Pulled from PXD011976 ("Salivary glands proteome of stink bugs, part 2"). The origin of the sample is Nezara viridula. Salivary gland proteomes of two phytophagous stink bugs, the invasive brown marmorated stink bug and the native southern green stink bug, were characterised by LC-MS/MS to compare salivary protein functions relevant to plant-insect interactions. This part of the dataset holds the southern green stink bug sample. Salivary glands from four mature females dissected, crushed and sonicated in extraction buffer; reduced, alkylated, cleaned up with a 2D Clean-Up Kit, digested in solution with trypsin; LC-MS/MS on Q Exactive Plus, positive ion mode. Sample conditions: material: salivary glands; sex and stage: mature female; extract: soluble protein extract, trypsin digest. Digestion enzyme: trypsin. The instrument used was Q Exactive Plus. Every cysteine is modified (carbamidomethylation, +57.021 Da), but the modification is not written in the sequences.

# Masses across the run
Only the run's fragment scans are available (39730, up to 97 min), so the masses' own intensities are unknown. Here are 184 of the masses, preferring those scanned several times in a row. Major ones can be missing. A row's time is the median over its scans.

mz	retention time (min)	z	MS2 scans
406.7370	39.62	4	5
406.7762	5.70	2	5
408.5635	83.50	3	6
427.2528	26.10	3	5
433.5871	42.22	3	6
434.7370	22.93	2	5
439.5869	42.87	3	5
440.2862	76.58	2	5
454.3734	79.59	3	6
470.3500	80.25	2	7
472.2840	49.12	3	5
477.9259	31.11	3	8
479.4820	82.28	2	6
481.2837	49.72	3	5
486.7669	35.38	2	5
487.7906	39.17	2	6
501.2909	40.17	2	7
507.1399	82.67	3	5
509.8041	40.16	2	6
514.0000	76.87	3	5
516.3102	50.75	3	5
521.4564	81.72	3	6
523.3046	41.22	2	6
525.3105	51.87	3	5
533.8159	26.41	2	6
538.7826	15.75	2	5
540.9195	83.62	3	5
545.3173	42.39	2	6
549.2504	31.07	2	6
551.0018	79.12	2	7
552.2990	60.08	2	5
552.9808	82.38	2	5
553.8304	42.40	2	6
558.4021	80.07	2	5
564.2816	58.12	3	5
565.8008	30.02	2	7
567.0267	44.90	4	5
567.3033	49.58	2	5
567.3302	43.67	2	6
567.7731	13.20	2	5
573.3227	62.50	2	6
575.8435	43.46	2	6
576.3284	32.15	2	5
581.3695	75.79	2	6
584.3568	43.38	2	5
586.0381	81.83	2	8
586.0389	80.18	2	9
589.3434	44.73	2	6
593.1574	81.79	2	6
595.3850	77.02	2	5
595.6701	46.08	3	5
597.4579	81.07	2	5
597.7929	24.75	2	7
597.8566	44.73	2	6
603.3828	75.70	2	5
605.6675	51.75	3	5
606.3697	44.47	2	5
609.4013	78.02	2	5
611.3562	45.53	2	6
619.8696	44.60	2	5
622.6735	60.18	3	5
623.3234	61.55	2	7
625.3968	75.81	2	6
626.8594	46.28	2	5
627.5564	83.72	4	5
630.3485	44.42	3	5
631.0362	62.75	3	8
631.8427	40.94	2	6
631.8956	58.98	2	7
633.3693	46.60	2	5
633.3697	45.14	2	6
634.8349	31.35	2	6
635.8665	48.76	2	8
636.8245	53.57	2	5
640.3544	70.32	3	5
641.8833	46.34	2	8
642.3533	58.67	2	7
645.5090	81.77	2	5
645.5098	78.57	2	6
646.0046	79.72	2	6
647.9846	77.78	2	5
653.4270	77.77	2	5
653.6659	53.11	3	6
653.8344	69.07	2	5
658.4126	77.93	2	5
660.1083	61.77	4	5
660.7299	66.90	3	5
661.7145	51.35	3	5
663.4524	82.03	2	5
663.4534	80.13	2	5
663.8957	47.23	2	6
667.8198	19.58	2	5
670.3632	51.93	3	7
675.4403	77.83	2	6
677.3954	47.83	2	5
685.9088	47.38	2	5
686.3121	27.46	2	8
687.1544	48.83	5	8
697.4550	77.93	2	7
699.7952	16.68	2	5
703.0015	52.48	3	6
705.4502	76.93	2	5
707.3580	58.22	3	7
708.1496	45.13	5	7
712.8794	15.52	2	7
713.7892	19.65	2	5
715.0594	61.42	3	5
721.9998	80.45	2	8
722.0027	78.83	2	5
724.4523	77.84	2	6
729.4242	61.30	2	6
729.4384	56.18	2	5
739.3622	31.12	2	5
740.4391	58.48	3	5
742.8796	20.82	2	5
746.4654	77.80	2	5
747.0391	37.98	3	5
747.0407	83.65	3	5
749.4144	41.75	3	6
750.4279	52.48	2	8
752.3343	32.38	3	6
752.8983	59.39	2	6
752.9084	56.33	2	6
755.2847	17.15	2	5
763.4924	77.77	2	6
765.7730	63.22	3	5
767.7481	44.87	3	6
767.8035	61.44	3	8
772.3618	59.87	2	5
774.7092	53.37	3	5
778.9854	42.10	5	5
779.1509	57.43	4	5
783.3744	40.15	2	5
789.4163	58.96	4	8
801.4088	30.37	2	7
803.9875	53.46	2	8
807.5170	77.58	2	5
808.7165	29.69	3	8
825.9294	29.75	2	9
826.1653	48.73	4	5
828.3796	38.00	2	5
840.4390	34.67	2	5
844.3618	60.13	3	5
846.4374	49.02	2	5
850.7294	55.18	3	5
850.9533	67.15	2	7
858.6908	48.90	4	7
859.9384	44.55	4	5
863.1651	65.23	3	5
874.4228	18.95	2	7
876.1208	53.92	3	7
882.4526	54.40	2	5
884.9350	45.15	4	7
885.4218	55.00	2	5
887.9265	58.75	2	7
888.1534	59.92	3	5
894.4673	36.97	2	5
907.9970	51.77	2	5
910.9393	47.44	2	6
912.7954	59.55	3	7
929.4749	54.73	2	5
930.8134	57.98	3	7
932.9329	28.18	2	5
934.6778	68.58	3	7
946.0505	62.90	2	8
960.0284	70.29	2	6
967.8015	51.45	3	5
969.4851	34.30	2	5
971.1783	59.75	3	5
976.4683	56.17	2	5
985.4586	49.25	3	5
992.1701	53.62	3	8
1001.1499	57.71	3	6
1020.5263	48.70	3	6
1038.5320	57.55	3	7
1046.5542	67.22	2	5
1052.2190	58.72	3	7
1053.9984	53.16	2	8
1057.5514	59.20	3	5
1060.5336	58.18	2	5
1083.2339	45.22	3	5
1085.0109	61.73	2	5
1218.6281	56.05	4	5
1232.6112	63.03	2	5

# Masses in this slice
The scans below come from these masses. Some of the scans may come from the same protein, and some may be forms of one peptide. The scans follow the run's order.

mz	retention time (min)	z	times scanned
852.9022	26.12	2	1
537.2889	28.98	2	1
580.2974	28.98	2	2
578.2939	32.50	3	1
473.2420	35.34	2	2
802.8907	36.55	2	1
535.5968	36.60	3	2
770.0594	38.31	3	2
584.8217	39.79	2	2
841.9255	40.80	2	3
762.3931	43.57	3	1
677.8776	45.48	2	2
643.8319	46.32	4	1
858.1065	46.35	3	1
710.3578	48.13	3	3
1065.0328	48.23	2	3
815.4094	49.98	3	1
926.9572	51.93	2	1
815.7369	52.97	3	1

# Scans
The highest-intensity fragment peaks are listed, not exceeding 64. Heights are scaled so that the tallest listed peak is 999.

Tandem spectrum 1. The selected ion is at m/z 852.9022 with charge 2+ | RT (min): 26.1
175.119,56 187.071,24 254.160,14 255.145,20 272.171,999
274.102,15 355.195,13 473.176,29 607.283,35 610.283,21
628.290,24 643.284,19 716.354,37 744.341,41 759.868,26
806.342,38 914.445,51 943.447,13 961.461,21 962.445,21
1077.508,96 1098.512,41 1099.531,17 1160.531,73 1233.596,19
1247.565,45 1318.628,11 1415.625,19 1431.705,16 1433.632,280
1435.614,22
Putative peptide: GESPTGVYGIHGYDPR
P(correct): 99%
Source protein: Uncharacterized protein (NEZAVI_LOCUS13872, A0A9P0MW20)
Assigned peaks:
y1+ 175.119
y2+ 272.171
y5+ 607.283
y6+ 744.341
y8+ 914.445
y9+ 1077.508
y11+ 1233.596
y13+ 1431.705
y13++ 716.354
y14++ 759.868
b2+ 187.071
b3+ 274.102
b7+ 628.290
b10+ 961.461
b11+ 1098.512
b14+ 1433.632
y2-H2O+ 254.160
y2-NH3+ 255.145
b7-H2O+ 610.283
b10-H2O+ 943.447
b14-H2O+ 1415.625
internal PTGV 355.195
internal HGYD 473.176

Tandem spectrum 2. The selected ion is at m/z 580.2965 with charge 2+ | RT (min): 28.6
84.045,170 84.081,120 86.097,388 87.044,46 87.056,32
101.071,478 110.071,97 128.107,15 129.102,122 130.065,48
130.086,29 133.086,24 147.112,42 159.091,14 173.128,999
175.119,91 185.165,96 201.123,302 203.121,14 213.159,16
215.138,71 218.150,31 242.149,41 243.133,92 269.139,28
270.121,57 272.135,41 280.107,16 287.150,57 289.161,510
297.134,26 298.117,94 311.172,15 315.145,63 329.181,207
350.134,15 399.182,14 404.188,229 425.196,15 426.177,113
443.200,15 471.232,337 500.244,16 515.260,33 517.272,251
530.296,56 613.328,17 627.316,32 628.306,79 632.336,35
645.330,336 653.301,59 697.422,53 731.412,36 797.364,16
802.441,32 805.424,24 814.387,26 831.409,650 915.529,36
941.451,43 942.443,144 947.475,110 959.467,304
Putative peptide: SIQWQIDNR
P(correct): 99%
Source protein: Uncharacterized protein (NEZAVI_LOCUS13872, A0A9P0MW20)
Assigned peaks:
y1+ 175.119
y2+ 289.161
y3+ 404.188
y4+ 517.272
y5+ 645.330
y6+ 831.409
y7+ 959.467
b2+ 201.123
b3+ 329.181
b4+ 515.260
y2-NH3+ 272.135
y4-NH3+ 500.244
y5-H2O+ 627.316
y5-NH3+ 628.306
y6-NH3+ 814.387
y7-H2O+ 941.451
y7-NH3+ 942.443
y7-H2O++ 471.232
b3-H2O+ 311.172
a2+ 173.128
internal IQ 242.149
internal QW-CO 287.150
internal QW 315.145
internal QWQ 443.200
imm(Q-NH3) 84.045
imm(L/I) 86.097
imm(N) 87.056
imm(Q) 101.071
imm(W) 159.091

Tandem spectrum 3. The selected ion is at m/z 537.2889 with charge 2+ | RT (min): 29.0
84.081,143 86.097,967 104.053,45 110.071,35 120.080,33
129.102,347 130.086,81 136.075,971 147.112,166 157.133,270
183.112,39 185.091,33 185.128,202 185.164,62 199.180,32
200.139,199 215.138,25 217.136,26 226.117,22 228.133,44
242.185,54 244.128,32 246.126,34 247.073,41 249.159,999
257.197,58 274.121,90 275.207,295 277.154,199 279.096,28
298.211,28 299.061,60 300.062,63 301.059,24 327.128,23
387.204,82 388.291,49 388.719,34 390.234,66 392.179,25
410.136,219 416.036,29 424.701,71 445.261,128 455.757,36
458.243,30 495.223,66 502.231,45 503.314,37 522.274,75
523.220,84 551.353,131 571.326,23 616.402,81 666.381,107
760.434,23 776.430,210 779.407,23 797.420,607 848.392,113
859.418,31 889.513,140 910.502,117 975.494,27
Putative peptide: YIMDYLKK
P(correct): 99%
Source protein: Uncharacterized protein (NEZAVI_LOCUS13872, A0A9P0MW20)
Assigned peaks:
y1+ 147.112
y2+ 275.207
y3+ 388.291
y4+ 551.353
y5+ 666.381
y6+ 797.420
y7+ 910.502
y7++ 455.757
b2+ 277.154
b4+ 523.220
y1-H2O+ 129.102
y1-NH3+ 130.086
y2-H2O+ 257.197
y6-H2O+ 779.407
a2+ 249.159
a4+ 495.223
internal LK 242.185
internal MD 247.073
internal DY 279.096
internal DYL 392.179
internal MDY 410.136
imm(K-NH3) 84.081
imm(L/I) 86.097
imm(M) 104.053
imm(Y) 136.075
Another precursor seems to contribute: ALICLIDKK, 2+, precursor 537.32. Ions: b2+ 185.128, b3+ 298.211, y3+ 390.234, b4+ 458.243, y4+ 503.314, b5+ 571.326, y5+ 616.402, y6+ 776.430, y7+ 889.513

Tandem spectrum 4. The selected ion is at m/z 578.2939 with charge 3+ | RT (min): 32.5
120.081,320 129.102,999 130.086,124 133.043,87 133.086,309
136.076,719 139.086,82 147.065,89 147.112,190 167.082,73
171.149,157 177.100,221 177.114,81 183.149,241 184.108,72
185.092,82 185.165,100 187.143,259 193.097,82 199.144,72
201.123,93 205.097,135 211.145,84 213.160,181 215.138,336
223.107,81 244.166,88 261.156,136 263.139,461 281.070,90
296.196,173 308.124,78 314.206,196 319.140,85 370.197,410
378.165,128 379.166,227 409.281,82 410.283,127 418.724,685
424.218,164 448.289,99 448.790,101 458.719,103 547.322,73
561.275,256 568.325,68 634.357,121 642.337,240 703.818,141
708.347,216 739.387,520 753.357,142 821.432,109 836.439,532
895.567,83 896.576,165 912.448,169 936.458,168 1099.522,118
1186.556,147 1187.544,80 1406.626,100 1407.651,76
Putative peptide: KVVGYSYDLFHYNK
P(correct): 99%
Source protein: Uncharacterized protein (NEZAVI_LOCUS13872, A0A9P0MW20)
Assigned peaks:
y1+ 147.112
y2+ 261.156
y3+ 424.218
y4+ 561.275
y5+ 708.347
y6+ 821.432
y7+ 936.458
y8+ 1099.522
y9+ 1186.556
y11+ 1406.626
y11++ 703.818
y12++ 753.357
b5+ 547.322
b6+ 634.357
b8+ 912.448
y1-H2O+ 129.102
y1-NH3+ 130.086
b2-NH3+ 211.145
internal GYS 308.124
imm(F) 120.081
imm(Y) 136.076
Another precursor seems to contribute: GFNPPPSPWR, 2+, precursor 577.79. Ions: b2+ 205.097, b3+ 319.140, y5+ 642.337, y6+ 739.387, y7+ 836.439

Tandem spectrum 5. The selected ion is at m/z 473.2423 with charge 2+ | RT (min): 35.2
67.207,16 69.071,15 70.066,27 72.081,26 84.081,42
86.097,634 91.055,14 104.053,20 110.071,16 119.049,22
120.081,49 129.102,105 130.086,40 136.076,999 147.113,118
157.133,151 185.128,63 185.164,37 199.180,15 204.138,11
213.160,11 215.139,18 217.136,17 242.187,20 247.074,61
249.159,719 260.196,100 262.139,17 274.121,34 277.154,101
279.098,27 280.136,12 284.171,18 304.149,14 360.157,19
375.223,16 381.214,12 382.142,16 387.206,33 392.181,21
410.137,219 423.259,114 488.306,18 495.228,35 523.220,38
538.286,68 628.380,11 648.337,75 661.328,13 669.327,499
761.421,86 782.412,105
Relative to scan 3, this peptide measures about 128.09 Da lighter. Recurring here: that scan's b2+, b4+ and y1+. Moved by the same mass: scan 3's y3+ to 260.196 (y2+ here), y4+ to 423.259 (y3+ here), y5+ to 538.286 (y4+ here), y6+ to 669.327 (y5+ here), y7+ to 782.412 (y6+ here).
Putative peptide: YIMDYLK
P(correct): 99%
Source protein: Uncharacterized protein (NEZAVI_LOCUS13872, A0A9P0MW20)
Assigned peaks:
y1+ 147.113
y2+ 260.196
y3+ 423.259
y4+ 538.286
y5+ 669.327
y6+ 782.412
b2+ 277.154
b4+ 523.220
y1-H2O+ 129.102
y1-NH3+ 130.086
y2-H2O+ 242.187
a2+ 249.159
a4+ 495.228
internal MD 247.074
internal DY 279.098
internal IMD 360.157
internal DYL 392.181
internal MDY 410.137
imm(K-NH3) 84.081
imm(L/I) 86.097
imm(M) 104.053
imm(Y) 136.076

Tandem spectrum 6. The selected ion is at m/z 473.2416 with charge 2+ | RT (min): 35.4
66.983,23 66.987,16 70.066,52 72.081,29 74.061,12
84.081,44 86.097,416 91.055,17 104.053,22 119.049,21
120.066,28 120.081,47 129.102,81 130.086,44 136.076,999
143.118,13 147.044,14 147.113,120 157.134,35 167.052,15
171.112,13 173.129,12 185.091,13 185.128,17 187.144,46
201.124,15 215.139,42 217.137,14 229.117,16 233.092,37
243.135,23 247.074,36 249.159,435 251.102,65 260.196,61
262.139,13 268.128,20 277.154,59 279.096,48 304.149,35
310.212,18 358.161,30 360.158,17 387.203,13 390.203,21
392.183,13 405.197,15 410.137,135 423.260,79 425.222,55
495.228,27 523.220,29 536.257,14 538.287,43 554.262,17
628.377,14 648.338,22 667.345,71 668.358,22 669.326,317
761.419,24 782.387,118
The same precursor as scan 5 and at about the same time. Shared peaks include that scan's b2+, b4+, y1+, y2+, y3+, y4+ and y5+.
Putative peptide: YIMDYLK
P(correct): 98%
Source protein: Uncharacterized protein (NEZAVI_LOCUS13872, A0A9P0MW20)
Assigned peaks:
y1+ 147.113
y2+ 260.196
y3+ 423.260
y4+ 538.287
y5+ 669.326
b2+ 277.154
b4+ 523.220
y1-H2O+ 129.102
y1-NH3+ 130.086
a2+ 249.159
a4+ 495.228
internal MD 247.074
internal IMD 360.158
internal MDY 410.137
imm(K-NH3) 84.081
imm(L/I) 86.097
imm(M) 104.053
imm(Y) 136.076
Another precursor seems to contribute: YDLEFMK, 2+, precursor 473.22. Ions: b2+ 279.096, b3+ 392.183, y3+ 425.222, y4+ 554.262, y5+ 667.345

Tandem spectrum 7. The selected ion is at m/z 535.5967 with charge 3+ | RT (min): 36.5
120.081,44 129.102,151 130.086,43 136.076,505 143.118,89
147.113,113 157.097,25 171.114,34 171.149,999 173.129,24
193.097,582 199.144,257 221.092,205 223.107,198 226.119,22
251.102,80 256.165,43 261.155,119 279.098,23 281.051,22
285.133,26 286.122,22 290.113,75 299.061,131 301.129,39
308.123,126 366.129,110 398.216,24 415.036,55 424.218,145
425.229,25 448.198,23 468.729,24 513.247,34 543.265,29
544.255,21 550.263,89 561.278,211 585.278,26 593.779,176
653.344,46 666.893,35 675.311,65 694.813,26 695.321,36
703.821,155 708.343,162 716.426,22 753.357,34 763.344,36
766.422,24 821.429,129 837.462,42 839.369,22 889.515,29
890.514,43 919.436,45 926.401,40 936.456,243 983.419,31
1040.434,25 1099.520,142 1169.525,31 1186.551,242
Relative to scan 4, the neutral mass is about 128.09 Da lighter. Recurring here: scan 4's y4+, y5+, y6+, y7+, y8+, y9+, y11++ and y12++.
Putative peptide: VVGYSYDLFHYNK
P(correct): 99%
Source protein: Uncharacterized protein (NEZAVI_LOCUS13872, A0A9P0MW20)
Assigned peaks:
y1+ 147.113
y2+ 261.155
y3+ 424.218
y4+ 561.278
y5+ 708.343
y6+ 821.429
y7+ 936.456
y7++ 468.729
y8+ 1099.520
y8++ 550.263
y9+ 1186.551
y9++ 593.779
y10++ 675.311
y11++ 703.821
y12++ 753.357
b2+ 199.144
b3+ 256.165
y1-H2O+ 129.102
y1-NH3+ 130.086
y4-H2O+ 543.265
y4-NH3+ 544.255
y7-NH3+ 919.436
y9-NH3+ 1169.525
y11-H2O++ 694.813
a2+ 171.149
internal VG 157.097
internal GY-CO 193.097
internal GY 221.092
internal YS-CO 223.107
internal YS 251.102
internal YD 279.098
internal FH 285.133
internal GYS-H2O 290.113
internal HY 301.129
internal GYS 308.123
internal SYD 366.129
internal LFH 398.216
internal FHY 448.198
internal DLFH 513.247
imm(F) 120.081
imm(Y) 136.076
y11-H2O++ iso1 695.321

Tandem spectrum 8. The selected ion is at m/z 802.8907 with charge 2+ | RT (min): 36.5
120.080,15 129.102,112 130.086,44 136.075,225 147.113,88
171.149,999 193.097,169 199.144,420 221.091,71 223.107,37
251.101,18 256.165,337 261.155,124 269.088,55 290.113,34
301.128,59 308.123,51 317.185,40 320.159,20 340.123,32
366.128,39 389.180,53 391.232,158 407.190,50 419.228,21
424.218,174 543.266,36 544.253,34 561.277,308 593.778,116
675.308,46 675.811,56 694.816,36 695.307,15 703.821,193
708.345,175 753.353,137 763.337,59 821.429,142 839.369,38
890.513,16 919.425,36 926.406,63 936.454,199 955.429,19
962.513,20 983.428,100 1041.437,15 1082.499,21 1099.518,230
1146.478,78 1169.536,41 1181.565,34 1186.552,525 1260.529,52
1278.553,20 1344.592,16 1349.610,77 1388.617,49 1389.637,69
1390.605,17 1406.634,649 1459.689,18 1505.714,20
The same neutral mass as scan 7, at another charge and at about the same time. Shared peaks include that scan's y6+, y7+, y8+, y9+, y9++, y10++, y11++ and y12++.
Putative peptide: VVGYSYDLFHYNK
P(correct): 99%
Source protein: Uncharacterized protein (NEZAVI_LOCUS13872, A0A9P0MW20)
Assigned peaks:
y1+ 147.113
y2+ 261.155
y3+ 424.218
y4+ 561.277
y5+ 708.345
y6+ 821.429
y7+ 936.454
y8+ 1099.518
y9+ 1186.552
y9++ 593.778
y10+ 1349.610
y10++ 675.308
y11+ 1406.634
y11++ 703.821
y12+ 1505.714
y12++ 753.353
b2+ 199.144
b3+ 256.165
b4+ 419.228
b10+ 1181.565
y1-H2O+ 129.102
y1-NH3+ 130.086
y3-NH3+ 407.190
y4-H2O+ 543.266
y4-NH3+ 544.253
y7-NH3+ 919.425
y8-NH3+ 1082.499
y11-H2O+ 1388.617
y11-H2O++ 694.816
y11-NH3++ 695.307
a2+ 171.149
a4+ 391.232
internal GY-CO 193.097
internal GY 221.091
internal YS-CO 223.107
internal YS 251.101
internal GYS-H2O 290.113
internal HY 301.128
internal GYS 308.123
internal VGY 320.159
internal SYD 366.128
imm(F) 120.080
imm(Y) 136.075
y10++ iso1 675.811

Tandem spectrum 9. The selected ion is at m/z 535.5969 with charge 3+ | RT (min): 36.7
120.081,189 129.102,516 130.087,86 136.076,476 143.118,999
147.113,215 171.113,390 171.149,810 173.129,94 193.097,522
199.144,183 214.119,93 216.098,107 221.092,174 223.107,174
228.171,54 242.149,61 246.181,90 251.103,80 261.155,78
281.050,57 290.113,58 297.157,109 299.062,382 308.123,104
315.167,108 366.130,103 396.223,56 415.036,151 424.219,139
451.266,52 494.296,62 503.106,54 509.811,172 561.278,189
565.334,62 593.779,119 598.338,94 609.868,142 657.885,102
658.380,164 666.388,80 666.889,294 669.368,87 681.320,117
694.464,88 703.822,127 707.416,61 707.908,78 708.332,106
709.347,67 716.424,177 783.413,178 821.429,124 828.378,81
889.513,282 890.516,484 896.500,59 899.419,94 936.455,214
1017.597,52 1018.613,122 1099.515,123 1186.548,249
Same precursor as scan 7 and at about the same time. Recurring here: scan 7's y3+, y4+, y6+, y7+, y8+, y9+, y9++ and y11++.
Putative peptide: VVGYSYDLFHYNK
P(correct): 99%
Source protein: Uncharacterized protein (NEZAVI_LOCUS13872, A0A9P0MW20)
Assigned peaks:
y1+ 147.113
y2+ 261.155
y3+ 424.219
y4+ 561.278
y6+ 821.429
y7+ 936.455
y8+ 1099.515
y9+ 1186.548
y9++ 593.779
y11++ 703.822
b2+ 199.144
y1-H2O+ 129.102
y1-NH3+ 130.087
a2+ 171.149
a3+ 228.171
internal GYS-H2O 290.113
internal GYS 308.123
internal SYD 366.130
imm(F) 120.081
imm(Y) 136.076

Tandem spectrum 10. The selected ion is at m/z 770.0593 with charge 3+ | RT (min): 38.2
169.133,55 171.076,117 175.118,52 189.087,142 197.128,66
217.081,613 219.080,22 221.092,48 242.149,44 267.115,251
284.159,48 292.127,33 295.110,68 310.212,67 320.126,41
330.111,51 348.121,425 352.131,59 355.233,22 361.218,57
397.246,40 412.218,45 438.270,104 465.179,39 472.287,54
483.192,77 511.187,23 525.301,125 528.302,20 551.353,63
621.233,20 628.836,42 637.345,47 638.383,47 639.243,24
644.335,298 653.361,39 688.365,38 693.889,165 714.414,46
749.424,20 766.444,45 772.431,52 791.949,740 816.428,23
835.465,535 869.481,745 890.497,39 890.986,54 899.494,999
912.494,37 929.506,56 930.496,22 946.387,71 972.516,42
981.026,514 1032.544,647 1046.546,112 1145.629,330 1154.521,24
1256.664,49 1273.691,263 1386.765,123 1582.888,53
Putative peptide: TDMYGASPVLQIYPKPGESVR
P(correct): 99%
Source protein: Uncharacterized protein (NEZAVI_LOCUS13872, A0A9P0MW20)
Assigned peaks:
y1+ 175.118
y3+ 361.218
y6+ 644.335
y7+ 772.431
y8+ 869.481
y9+ 1032.544
y10+ 1145.629
y11+ 1273.691
y11++ 637.345
y12+ 1386.765
y12++ 693.889
y14+ 1582.888
y14++ 791.949
y15++ 835.465
y17++ 899.494
y18++ 981.026
y19++ 1046.546
b2+ 217.081
b3+ 348.121
b4+ 511.187
b6+ 639.243
y11-NH3+ 1256.664
y11-NH3++ 628.836
y17-H2O++ 890.497
y17-NH3++ 890.986
y18-NH3++ 972.516
b3-H2O+ 330.111
b6-H2O+ 621.233
a2+ 189.087
a3+ 320.126
a4+ 483.192
internal PV-CO 169.133
internal PV 197.128
internal YG 221.092
internal LQ 242.149
internal MY-CO 267.115
internal SPV 284.159
internal YGA 292.127
internal MY 295.110
internal PVL 310.212
internal MYG 352.131
internal LQI 355.233
internal SPVL 397.246
internal KPGE 412.218
internal PVLQ 438.270
internal PVLQI 551.353
internal PVLQIY 714.414

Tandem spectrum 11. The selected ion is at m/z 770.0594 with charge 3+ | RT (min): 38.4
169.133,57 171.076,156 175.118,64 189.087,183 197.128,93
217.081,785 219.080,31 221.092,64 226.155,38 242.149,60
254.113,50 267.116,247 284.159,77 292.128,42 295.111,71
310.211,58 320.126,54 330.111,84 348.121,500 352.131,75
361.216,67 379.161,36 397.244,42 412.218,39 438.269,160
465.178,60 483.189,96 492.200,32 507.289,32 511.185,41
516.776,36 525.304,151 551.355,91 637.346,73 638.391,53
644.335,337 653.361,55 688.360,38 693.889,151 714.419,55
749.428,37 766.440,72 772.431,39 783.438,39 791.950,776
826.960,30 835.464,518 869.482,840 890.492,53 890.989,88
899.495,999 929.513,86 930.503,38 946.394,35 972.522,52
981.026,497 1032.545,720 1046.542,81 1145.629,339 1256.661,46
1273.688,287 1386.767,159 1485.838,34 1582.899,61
Same precursor as scan 10 and at about the same time. Shared peaks include that scan's y12+, y12++, y14+, y14++, y15++, y17++, y18++ and y19++.
Putative peptide: TDMYGASPVLQIYPKPGESVR
P(correct): 99%
Source protein: Uncharacterized protein (NEZAVI_LOCUS13872, A0A9P0MW20)
Assigned peaks:
y1+ 175.118
y3+ 361.216
y6+ 644.335
y7+ 772.431
y8+ 869.482
y9+ 1032.545
y9++ 516.776
y10+ 1145.629
y11+ 1273.688
y11++ 637.346
y12+ 1386.767
y12++ 693.889
y13+ 1485.838
y14+ 1582.899
y14++ 791.950
y15++ 835.464
y17++ 899.495
y18++ 981.026
y19++ 1046.542
b2+ 217.081
b3+ 348.121
b4+ 511.185
y11-NH3+ 1256.661
y14-NH3++ 783.438
y15-NH3++ 826.960
y17-H2O++ 890.492
y17-NH3++ 890.989
y18-NH3++ 972.522
b3-H2O+ 330.111
a2+ 189.087
a3+ 320.126
a4+ 483.189
internal PV-CO 169.133
internal PV 197.128
internal YG 221.092
internal PK 226.155
internal LQ 242.149
internal MY-CO 267.116
internal SPV 284.159
internal YGA 292.128
internal MY 295.111
internal PVL 310.211
internal MYG 352.131
internal YGAS 379.161
internal SPVL 397.244
internal KPGE 412.218
internal PVLQ 438.269
internal PVLQI 551.355
internal PVLQIY 714.419

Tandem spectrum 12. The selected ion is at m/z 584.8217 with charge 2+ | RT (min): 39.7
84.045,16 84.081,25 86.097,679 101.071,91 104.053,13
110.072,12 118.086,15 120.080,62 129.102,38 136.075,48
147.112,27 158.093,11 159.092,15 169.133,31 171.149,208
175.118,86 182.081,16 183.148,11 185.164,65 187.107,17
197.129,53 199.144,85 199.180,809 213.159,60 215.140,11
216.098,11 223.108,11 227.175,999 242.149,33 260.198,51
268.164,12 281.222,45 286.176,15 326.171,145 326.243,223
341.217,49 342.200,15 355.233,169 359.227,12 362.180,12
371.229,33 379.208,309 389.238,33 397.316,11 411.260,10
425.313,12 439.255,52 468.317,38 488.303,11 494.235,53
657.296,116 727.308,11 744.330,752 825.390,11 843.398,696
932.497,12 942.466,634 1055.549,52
Putative peptide: LLVVSYDGFR
P(correct): 99%
Source protein: Uncharacterized protein (NEZAVI_LOCUS13872, A0A9P0MW20)
Assigned peaks:
y1+ 175.118
y3+ 379.208
y4+ 494.235
y5+ 657.296
y6+ 744.330
y7+ 843.398
y8+ 942.466
y9+ 1055.549
b2+ 227.175
b3+ 326.243
b4+ 425.313
y1-NH3+ 158.093
y3-NH3+ 362.180
y6-NH3+ 727.308
y7-H2O+ 825.390
a2+ 199.180
a4+ 397.316
internal VV-CO 171.149
internal LV-CO 185.164
internal VS 187.107
internal VV 199.144
internal LV 213.159
internal VVS-H2O 268.164
internal VVS 286.176
imm(L/I) 86.097
imm(F) 120.080
imm(Y) 136.075

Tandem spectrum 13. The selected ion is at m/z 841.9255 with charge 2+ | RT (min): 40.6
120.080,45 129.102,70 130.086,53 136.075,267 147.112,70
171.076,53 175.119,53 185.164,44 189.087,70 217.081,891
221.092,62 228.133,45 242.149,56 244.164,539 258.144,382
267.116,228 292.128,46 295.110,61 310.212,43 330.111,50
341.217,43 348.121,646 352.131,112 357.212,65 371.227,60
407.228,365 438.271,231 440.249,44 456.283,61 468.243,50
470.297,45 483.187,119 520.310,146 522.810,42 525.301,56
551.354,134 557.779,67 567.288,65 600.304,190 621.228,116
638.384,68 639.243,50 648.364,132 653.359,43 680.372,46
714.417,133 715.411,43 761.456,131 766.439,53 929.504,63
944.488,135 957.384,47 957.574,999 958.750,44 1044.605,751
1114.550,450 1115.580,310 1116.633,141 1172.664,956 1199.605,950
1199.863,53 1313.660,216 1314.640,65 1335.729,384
Compared with scan 10, the neutral mass is about 625.32 Da lighter. The peaks in common include that scan's b2+, b3+ and b6+. Moved by the same mass: scan 10's y7+ to 147.112 (y1+ here), y8+ to 244.164 (y2+ here), y9+ to 407.228 (y3+ here), y10+ to 520.310 (y4+ here), y11+ to 648.364 (y5+ here).
Putative peptide: TDMYGASPVLQIYPK
P(correct): 99%
Source protein: Uncharacterized protein (NEZAVI_LOCUS13872, A0A9P0MW20)
Assigned peaks:
y1+ 147.112
y2+ 244.164
y3+ 407.228
y4+ 520.310
y5+ 648.364
y6+ 761.456
y8+ 957.574
y9+ 1044.605
y9++ 522.810
y11+ 1172.664
y12+ 1335.729
b2+ 217.081
b3+ 348.121
b6+ 639.243
y1-H2O+ 129.102
y1-NH3+ 130.086
b3-H2O+ 330.111
b6-H2O+ 621.228
a2+ 189.087
internal YG 221.092
internal LQ 242.149
internal MY-CO 267.116
internal YGA 292.128
internal MY 295.110
internal PVL 310.212
internal VLQ 341.217
internal MYG 352.131
internal PVLQ 438.271
internal PVLQI 551.354
internal PVLQIY 714.417
imm(Y) 136.075

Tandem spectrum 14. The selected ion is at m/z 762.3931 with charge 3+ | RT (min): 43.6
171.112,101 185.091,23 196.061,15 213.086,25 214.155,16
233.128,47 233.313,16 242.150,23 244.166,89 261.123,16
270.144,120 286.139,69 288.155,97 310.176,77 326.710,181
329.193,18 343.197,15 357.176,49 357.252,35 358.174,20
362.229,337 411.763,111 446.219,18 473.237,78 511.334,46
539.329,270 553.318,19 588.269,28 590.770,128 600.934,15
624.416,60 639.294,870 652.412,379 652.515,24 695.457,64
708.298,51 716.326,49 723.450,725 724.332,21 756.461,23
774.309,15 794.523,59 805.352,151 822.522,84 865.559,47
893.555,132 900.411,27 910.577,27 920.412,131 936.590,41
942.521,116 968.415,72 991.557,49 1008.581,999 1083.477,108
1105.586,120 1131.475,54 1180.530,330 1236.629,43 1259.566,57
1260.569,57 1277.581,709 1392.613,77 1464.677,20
Putative peptide: RTAPIIAVADPPYGFQDYYK
P(correct): 99%
Source protein: Uncharacterized protein (NEZAVI_LOCUS13872, A0A9P0MW20)
Assigned peaks:
y2+ 310.176
y3+ 473.237
y4+ 588.269
y5+ 716.326
y7+ 920.412
y8+ 1083.477
y9+ 1180.530
y9++ 590.770
y10+ 1277.581
y10++ 639.294
y11+ 1392.613
b3+ 329.193
b5+ 539.329
b6+ 652.412
b6++ 326.710
b7+ 723.450
b7++ 362.229
b8+ 822.522
b8++ 411.763
b9+ 893.555
b10+ 1008.581
b11++ 553.318
y10-H2O+ 1259.566
b10-NH3+ 991.557
a5+ 511.334
a6+ 624.416
a7+ 695.457
a8+ 794.523
a9+ 865.559
internal AV 171.112
internal DP-CO 185.091
internal DP 213.086
internal PY-CO 233.128
internal AVA 242.150
internal PY 261.123
internal TAP 270.144
internal VAD 286.139
internal AVAD 357.176
internal PPY 358.174
internal PYGFQD 708.298
y10-H2O+ iso1 1260.569

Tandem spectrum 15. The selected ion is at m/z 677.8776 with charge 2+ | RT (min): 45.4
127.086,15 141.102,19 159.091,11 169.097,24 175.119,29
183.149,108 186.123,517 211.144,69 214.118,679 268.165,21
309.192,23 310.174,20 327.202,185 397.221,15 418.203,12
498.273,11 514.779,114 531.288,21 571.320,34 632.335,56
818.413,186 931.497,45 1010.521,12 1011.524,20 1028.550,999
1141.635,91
Putative peptide: NVIPIWTLNER
P(correct): 99%
Source protein: Uncharacterized protein (NEZAVI_LOCUS13872, A0A9P0MW20)
Assigned peaks:
y1+ 175.119
y3+ 418.203
y4+ 531.288
y5+ 632.335
y6+ 818.413
y7+ 931.497
y8+ 1028.550
y8++ 514.779
y9+ 1141.635
y9++ 571.320
b2+ 214.118
b3+ 327.202
y8-NH3+ 1011.524
b3-H2O+ 309.192
b3-NH3+ 310.174
a2+ 186.123
internal IP-CO 183.149
internal IP 211.144
internal PIW 397.221
internal PIWT 498.273
imm(W) 159.091

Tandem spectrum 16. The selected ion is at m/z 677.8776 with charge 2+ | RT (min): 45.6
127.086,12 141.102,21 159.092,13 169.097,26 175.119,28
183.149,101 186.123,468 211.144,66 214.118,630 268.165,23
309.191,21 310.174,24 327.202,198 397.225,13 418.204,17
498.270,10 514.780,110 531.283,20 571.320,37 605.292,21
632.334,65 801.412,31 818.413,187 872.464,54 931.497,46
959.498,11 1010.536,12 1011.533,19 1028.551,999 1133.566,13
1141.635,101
Same precursor as scan 15 and at about the same time. The peaks in common include that scan's y4+, y5+, y6+, y7+, y8+, y8++, y9+ and y9++.
Putative peptide: NVIPIWTLNER
P(correct): 99%
Source protein: Uncharacterized protein (NEZAVI_LOCUS13872, A0A9P0MW20)
Assigned peaks:
y1+ 175.119
y3+ 418.204
y4+ 531.283
y5+ 632.334
y6+ 818.413
y7+ 931.497
y8+ 1028.551
y8++ 514.780
y9+ 1141.635
y9++ 571.320
b2+ 214.118
b3+ 327.202
y8-H2O+ 1010.536
y8-NH3+ 1011.533
b3-H2O+ 309.191
b3-NH3+ 310.174
a2+ 186.123
internal IP-CO 183.149
internal IP 211.144
internal PIW 397.225
internal PIWT 498.270
imm(W) 159.092
Another precursor seems to contribute: DKFDVPVVSSSPVQELMR, 3+, precursor 678.35. Ions: b5+ 605.292, b7+ 801.412, y7+ 872.464, y8+ 959.498, y10+ 1133.566

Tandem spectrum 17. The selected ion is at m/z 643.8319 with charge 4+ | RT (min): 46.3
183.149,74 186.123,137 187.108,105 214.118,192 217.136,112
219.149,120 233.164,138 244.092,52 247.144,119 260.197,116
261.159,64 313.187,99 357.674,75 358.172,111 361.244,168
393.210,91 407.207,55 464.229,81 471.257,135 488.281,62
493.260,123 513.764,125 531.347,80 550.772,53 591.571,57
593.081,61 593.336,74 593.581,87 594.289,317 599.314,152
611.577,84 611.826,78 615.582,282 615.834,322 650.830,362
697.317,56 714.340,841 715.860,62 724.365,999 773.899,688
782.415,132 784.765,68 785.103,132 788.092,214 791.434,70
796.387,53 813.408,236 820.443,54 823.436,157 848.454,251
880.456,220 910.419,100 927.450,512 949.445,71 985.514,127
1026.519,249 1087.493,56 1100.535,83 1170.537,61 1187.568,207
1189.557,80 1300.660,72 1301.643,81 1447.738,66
Putative peptide: KNDLQDVNVVFLSDHGMEGITLK
P(correct): 99%
Source protein: Uncharacterized protein (NEZAVI_LOCUS13872, A0A9P0MW20)
Assigned peaks:
y2+ 260.197
y3+ 361.244
y5+ 531.347
y7+ 791.434
y8+ 848.454
y9+ 985.514
y9++ 493.260
y10+ 1100.535
y10++ 550.772
y11+ 1187.568
y11++ 594.289
y12+ 1300.660
y12++ 650.830
y13++ 724.365
y14++ 773.899
y15++ 823.436
y16++ 880.456
b3+ 358.172
b4+ 471.257
b5+ 599.314
b6+ 714.340
b6++ 357.674
b7+ 813.408
b7++ 407.207
b8+ 927.450
b8++ 464.229
b9+ 1026.519
b9++ 513.764
y11-NH3+ 1170.537
b6-NH3+ 697.317
b7-NH3+ 796.387
b8-NH3+ 910.419
internal VN-CO 186.123
internal VN 214.118
internal VF-CO 219.149
internal FL-CO 233.164
internal QD 244.092
internal VF 247.144
internal FL 261.159
internal VNV 313.187

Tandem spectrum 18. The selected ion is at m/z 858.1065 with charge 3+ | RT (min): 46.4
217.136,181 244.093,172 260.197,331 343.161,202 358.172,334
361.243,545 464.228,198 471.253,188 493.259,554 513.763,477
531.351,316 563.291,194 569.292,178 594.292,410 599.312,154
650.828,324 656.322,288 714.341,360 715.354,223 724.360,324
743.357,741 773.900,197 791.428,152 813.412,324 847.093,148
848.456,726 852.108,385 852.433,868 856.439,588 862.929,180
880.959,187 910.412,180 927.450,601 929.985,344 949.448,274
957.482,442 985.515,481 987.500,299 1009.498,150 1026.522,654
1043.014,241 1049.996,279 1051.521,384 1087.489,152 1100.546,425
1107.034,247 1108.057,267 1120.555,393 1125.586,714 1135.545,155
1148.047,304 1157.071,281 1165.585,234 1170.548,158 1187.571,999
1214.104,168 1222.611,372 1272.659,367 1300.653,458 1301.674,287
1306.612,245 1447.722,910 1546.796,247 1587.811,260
Same neutral mass as scan 17, at another charge and at about the same time. The peaks in common include that scan's y9++, y10+, y11+, y11++, y12+, y12++, y13++ and y14++.
Putative peptide: KNDLQDVNVVFLSDHGMEGITLK
P(correct): 99%
Source protein: Uncharacterized protein (NEZAVI_LOCUS13872, A0A9P0MW20)
Assigned peaks:
y2+ 260.197
y3+ 361.243
y5+ 531.351
y7+ 791.428
y8+ 848.456
y9+ 985.515
y9++ 493.259
y10+ 1100.546
y11+ 1187.571
y11++ 594.292
y12+ 1300.653
y12++ 650.828
y13+ 1447.722
y13++ 724.360
y14+ 1546.796
y14++ 773.900
y17++ 929.985
y18++ 987.500
y19++ 1051.521
y20++ 1108.057
y21++ 1165.585
y22++ 1222.611
b3+ 358.172
b4+ 471.253
b5+ 599.312
b6+ 714.341
b7+ 813.412
b8+ 927.450
b8++ 464.228
b9+ 1026.522
b9++ 513.763
b10+ 1125.586
b10++ 563.291
b11+ 1272.659
b14+ 1587.811
b15++ 862.929
b19++ 1049.996
b21++ 1157.071
y11-NH3+ 1170.548
y13-H2O++ 715.354
y19-NH3++ 1043.014
y22-NH3++ 1214.104
b8-NH3+ 910.412
b9-NH3+ 1009.498
b21-H2O++ 1148.047
prec-H2O+++ 852.108
prec-NH3+++ 852.433
internal QD 244.093
internal NDL 343.161

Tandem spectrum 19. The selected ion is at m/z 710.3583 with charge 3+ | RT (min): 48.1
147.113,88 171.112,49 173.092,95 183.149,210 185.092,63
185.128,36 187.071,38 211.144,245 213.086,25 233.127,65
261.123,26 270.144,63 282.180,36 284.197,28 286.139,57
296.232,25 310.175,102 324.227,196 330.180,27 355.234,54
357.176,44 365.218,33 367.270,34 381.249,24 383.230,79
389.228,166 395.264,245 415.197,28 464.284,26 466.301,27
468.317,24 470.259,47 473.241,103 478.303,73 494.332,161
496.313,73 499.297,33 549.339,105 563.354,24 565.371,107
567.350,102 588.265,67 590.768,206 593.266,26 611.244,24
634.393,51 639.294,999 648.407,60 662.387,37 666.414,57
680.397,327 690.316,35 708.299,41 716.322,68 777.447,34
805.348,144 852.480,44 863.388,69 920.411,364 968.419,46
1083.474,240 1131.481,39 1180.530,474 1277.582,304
Relative to scan 14, this peptide measures about 156.10 Da lighter. Shared peaks include that scan's y4+, y5+, y7+, y8+, y9+, y9++, y10+ and y10++. Moved by the same mass: scan 14's b3+ to 173.092 (b2+ here), b5+ to 383.230 (b4+ here), b6+ to 496.313 (b5+ here), b7+ to 567.350 (b6+ here), b8+ to 666.414 (b7+ here).
Putative peptide: TAPIIAVADPPYGFQDYYK
P(correct): 99%
Source protein: Uncharacterized protein (NEZAVI_LOCUS13872, A0A9P0MW20)
Assigned peaks:
y1+ 147.113
y2+ 310.175
y3+ 473.241
y4+ 588.265
y5+ 716.322
y6+ 863.388
y7+ 920.411
y8+ 1083.474
y9+ 1180.530
y9++ 590.768
y10+ 1277.582
y10++ 639.294
b2+ 173.092
b3+ 270.144
b4+ 383.230
b5+ 496.313
b6+ 567.350
b7+ 666.414
b9+ 852.480
b4-H2O+ 365.218
b5-H2O+ 478.303
b6-H2O+ 549.339
b7-H2O+ 648.407
a4+ 355.234
a5+ 468.317
internal AV 171.112
internal PI-CO 183.149
internal DP-CO 185.092
internal IA 185.128
internal AD 187.071
internal PI 211.144
internal DP 213.086
internal PY-CO 233.127
internal PY 261.123
internal API 282.180
internal IAV 284.197
internal VAD 286.139
internal PII 324.227
internal AVAD 357.176
internal APII 395.264
internal PPYG 415.197
internal PIIAV 494.332
internal PIIAVA 565.371
internal PYGFQD 708.299

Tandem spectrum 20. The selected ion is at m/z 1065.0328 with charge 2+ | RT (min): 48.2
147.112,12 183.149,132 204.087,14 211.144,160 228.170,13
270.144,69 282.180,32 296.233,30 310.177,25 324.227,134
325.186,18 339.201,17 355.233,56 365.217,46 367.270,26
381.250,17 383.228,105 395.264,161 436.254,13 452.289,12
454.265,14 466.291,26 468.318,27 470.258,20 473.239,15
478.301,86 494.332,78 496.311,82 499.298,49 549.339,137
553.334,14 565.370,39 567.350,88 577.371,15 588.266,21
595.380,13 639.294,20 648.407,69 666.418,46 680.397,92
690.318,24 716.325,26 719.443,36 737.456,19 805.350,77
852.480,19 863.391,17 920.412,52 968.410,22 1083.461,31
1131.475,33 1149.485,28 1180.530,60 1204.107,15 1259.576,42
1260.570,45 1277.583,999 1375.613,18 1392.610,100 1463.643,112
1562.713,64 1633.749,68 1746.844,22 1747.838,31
Same neutral mass as scan 19, at another charge and at about the same time. Shared peaks include scan 19's y3+, y4+, y5+, y6+, y7+, y9+, y10+ and y10++.
Putative peptide: TAPIIAVADPPYGFQDYYK
P(correct): 99%
Source protein: Uncharacterized protein (NEZAVI_LOCUS13872, A0A9P0MW20)
Assigned peaks:
y1+ 147.112
y2+ 310.177
y3+ 473.239
y4+ 588.266
y5+ 716.325
y6+ 863.391
y7+ 920.412
y9+ 1180.530
y10+ 1277.583
y10++ 639.294
y11+ 1392.610
y12+ 1463.643
y13+ 1562.713
y14+ 1633.749
y15+ 1746.844
b3+ 270.144
b4+ 383.228
b5+ 496.311
b6+ 567.350
b7+ 666.418
b8+ 737.456
b9+ 852.480
y10-H2O+ 1259.576
b4-H2O+ 365.217
b5-H2O+ 478.301
b6-H2O+ 549.339
b7-H2O+ 648.407
b8-H2O+ 719.443
a4+ 355.233
a5+ 468.318
internal PI-CO 183.149
internal PI 211.144
internal API 282.180
internal PII 324.227
internal APII 395.264
internal PIIAV 494.332
internal PIIAVA 565.370
y10-H2O+ iso1 1260.570
y15+ iso1 1747.838

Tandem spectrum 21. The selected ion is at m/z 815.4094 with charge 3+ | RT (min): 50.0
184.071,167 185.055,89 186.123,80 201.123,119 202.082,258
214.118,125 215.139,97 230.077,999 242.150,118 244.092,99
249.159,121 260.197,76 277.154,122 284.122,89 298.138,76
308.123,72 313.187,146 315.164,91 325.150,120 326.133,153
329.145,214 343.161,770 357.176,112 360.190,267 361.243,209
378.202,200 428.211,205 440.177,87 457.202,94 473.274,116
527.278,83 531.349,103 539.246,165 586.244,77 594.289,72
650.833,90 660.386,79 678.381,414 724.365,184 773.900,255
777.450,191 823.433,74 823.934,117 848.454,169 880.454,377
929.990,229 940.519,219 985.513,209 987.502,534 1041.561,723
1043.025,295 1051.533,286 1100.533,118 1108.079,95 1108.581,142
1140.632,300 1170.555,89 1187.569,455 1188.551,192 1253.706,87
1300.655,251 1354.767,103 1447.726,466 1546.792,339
Relative to scan 18, the neutral mass is about 128.09 Da lighter. The peaks in common include scan 18's y13+, y13++, y14+, y14++, y17++, y18++, y19++ and y20++. Shifted by that mass: scan 18's b3+ to 230.077 (b2+ here), b4+ to 343.161 (b3+ here), b6+ to 586.244 (b5+ here).
Putative peptide: NDLQDVNVVFLSDHGMEGITLK
P(correct): 99%
Source protein: Uncharacterized protein (NEZAVI_LOCUS13872, A0A9P0MW20)
Assigned peaks:
y2+ 260.197
y3+ 361.243
y5+ 531.349
y6+ 660.386
y8+ 848.454
y9+ 985.513
y10+ 1100.533
y11+ 1187.569
y11++ 594.289
y12+ 1300.655
y12++ 650.833
y13+ 1447.726
y13++ 724.365
y14+ 1546.792
y14++ 773.900
y15++ 823.433
y16++ 880.454
y17++ 929.990
y18++ 987.502
y19++ 1051.533
y20++ 1108.079
b2+ 230.077
b3+ 343.161
b5+ 586.244
y19-NH3++ 1043.025
b3-H2O+ 325.150
b3-NH3+ 326.133
a2+ 202.082
a3+ 315.164
internal VN-CO 186.123
internal LS 201.123
internal VN 214.118
internal IT 215.139
internal LQ 242.150
internal QD 244.092
internal VNV 313.187
internal DVN 329.145
internal DLQ 357.176
internal DVNV 428.211
internal QDVN 457.202
y15++ iso1 823.934
y20++ iso1 1108.581

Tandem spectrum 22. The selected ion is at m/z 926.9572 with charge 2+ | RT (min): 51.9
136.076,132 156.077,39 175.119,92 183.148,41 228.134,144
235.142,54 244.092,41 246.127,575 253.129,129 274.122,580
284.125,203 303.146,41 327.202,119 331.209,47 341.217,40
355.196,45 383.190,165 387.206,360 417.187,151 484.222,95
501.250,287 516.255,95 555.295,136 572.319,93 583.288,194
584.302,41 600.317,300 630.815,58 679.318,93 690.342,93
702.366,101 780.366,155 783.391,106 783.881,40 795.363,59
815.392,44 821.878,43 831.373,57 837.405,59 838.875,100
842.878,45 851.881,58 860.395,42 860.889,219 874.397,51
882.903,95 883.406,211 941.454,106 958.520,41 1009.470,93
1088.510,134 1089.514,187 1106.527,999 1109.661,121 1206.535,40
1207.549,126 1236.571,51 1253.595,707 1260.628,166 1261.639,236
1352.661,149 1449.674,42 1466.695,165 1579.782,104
Putative peptide: CLLNVFPTQTYVNHF
P(correct): 99%
Source protein: Uncharacterized protein (NEZAVI_LOCUS13872, A0A9P0MW20)
Assigned peaks:
y2+ 303.146
y3+ 417.187
y4+ 516.255
y5+ 679.318
y6+ 780.366
y8+ 1009.470
y9+ 1106.527
y10+ 1253.595
y11+ 1352.661
y12+ 1466.695
y13+ 1579.782
b2+ 274.122
b3+ 387.206
b4+ 501.250
b5+ 600.317
y9-H2O+ 1088.510
y10-NH3+ 1236.571
y12-NH3+ 1449.674
b4-NH3+ 484.222
b5-NH3+ 583.288
a2+ 246.127
a5+ 572.319
internal LN 228.134
internal LNV 327.202
internal LLN 341.217
internal PTQTYV 690.342
imm(Y) 136.076

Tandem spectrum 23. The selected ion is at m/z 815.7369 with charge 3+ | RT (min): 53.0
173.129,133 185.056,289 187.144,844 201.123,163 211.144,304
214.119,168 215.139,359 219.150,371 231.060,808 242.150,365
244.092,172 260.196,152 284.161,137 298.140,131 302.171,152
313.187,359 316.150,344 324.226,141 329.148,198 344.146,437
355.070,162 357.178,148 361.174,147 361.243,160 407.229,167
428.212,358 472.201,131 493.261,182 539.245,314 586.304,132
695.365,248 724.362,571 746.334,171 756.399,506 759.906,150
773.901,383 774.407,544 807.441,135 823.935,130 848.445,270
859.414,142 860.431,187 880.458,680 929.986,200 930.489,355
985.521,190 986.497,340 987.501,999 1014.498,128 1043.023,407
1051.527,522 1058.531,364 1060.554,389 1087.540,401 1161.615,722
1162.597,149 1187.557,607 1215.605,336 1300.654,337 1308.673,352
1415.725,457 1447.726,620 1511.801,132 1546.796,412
Compared with scan 21, this peptide measures about 0.98 Da heavier. Recurring here: scan 21's y13+, y13++, y14+, y14++, y16++, y17++, y18++ and y19++. Shifted by that mass: that scan's b2+ to 231.060, b3+ to 344.146.
Putative peptide: N[Deamidated]DLQDVNVVFLSDHGMEGITLK
P(correct): 95%
Source protein: Uncharacterized protein (NEZAVI_LOCUS13872, A0A9P0MW20)
Assigned peaks:
y2+ 260.196
y3+ 361.243
y8+ 848.445
y9+ 985.521
y9++ 493.261
y11+ 1187.557
y12+ 1300.654
y13+ 1447.726
y13++ 724.362
y14+ 1546.796
y14++ 773.901
y16++ 880.458
y17++ 929.986
y18++ 987.501
y19++ 1051.527
b2+ 231.060
b3+ 344.146
b4+ 472.201
y7-NH3+ 774.407
y19-NH3++ 1043.023
a3+ 316.150
internal LS-CO 173.129
internal IT-CO 187.144
internal LS 201.123
internal VN 214.119
internal IT 215.139
internal LQ 242.150
internal QD 244.092
internal VNV 313.187
internal DLQ 357.178
internal DVNV 428.212
y17++ iso1 930.489

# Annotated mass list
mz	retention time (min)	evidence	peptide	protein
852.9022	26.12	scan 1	GESPTGVYGIHGYDPR	Uncharacterized protein (A0A9P0MW20)
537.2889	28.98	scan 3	YIMDYLKK	Uncharacterized protein (A0A9P0MW20)
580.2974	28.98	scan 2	SIQWQIDNR	Uncharacterized protein (A0A9P0MW20)
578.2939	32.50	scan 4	KVVGYSYDLFHYNK	Uncharacterized protein (A0A9P0MW20)
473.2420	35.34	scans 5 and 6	YIMDYLK	Uncharacterized protein (A0A9P0MW20)
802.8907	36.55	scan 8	VVGYSYDLFHYNK	Uncharacterized protein (A0A9P0MW20)
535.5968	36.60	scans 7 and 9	VVGYSYDLFHYNK	Uncharacterized protein (A0A9P0MW20)
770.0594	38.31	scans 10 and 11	TDMYGASPVLQIYPKPGESVR	Uncharacterized protein (A0A9P0MW20)
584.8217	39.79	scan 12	LLVVSYDGFR	Uncharacterized protein (A0A9P0MW20)
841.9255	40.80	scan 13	TDMYGASPVLQIYPK	Uncharacterized protein (A0A9P0MW20)
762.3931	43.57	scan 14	RTAPIIAVADPPYGFQDYYK	Uncharacterized protein (A0A9P0MW20)
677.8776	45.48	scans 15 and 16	NVIPIWTLNER	Uncharacterized protein (A0A9P0MW20)
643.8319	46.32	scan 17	KNDLQDVNVVFLSDHGMEGITLK	Uncharacterized protein (A0A9P0MW20)
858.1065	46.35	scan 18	KNDLQDVNVVFLSDHGMEGITLK	Uncharacterized protein (A0A9P0MW20)
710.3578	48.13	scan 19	TAPIIAVADPPYGFQDYYK	Uncharacterized protein (A0A9P0MW20)
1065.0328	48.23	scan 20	TAPIIAVADPPYGFQDYYK	Uncharacterized protein (A0A9P0MW20)
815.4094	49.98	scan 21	NDLQDVNVVFLSDHGMEGITLK	Uncharacterized protein (A0A9P0MW20)
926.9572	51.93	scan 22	CLLNVFPTQTYVNHF	Uncharacterized protein (A0A9P0MW20)
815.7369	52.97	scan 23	N[Deamidated]DLQDVNVVFLSDHGMEGITLK	Uncharacterized protein (A0A9P0MW20)

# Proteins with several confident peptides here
- Scans 1, 2, 3, 4, 5, 6, 7, 8, 9, 10, 11, 12, 13, 14, 15, 16, 17, 18, 19, 20, 21, 22 and 23: 15 peptides of Uncharacterized protein (NEZAVI_LOCUS13872, A0A9P0MW20). These scans cover residues 26-35, 59-73, 98-122, 215-244, 257-277 and 312-356 of its 417 residues.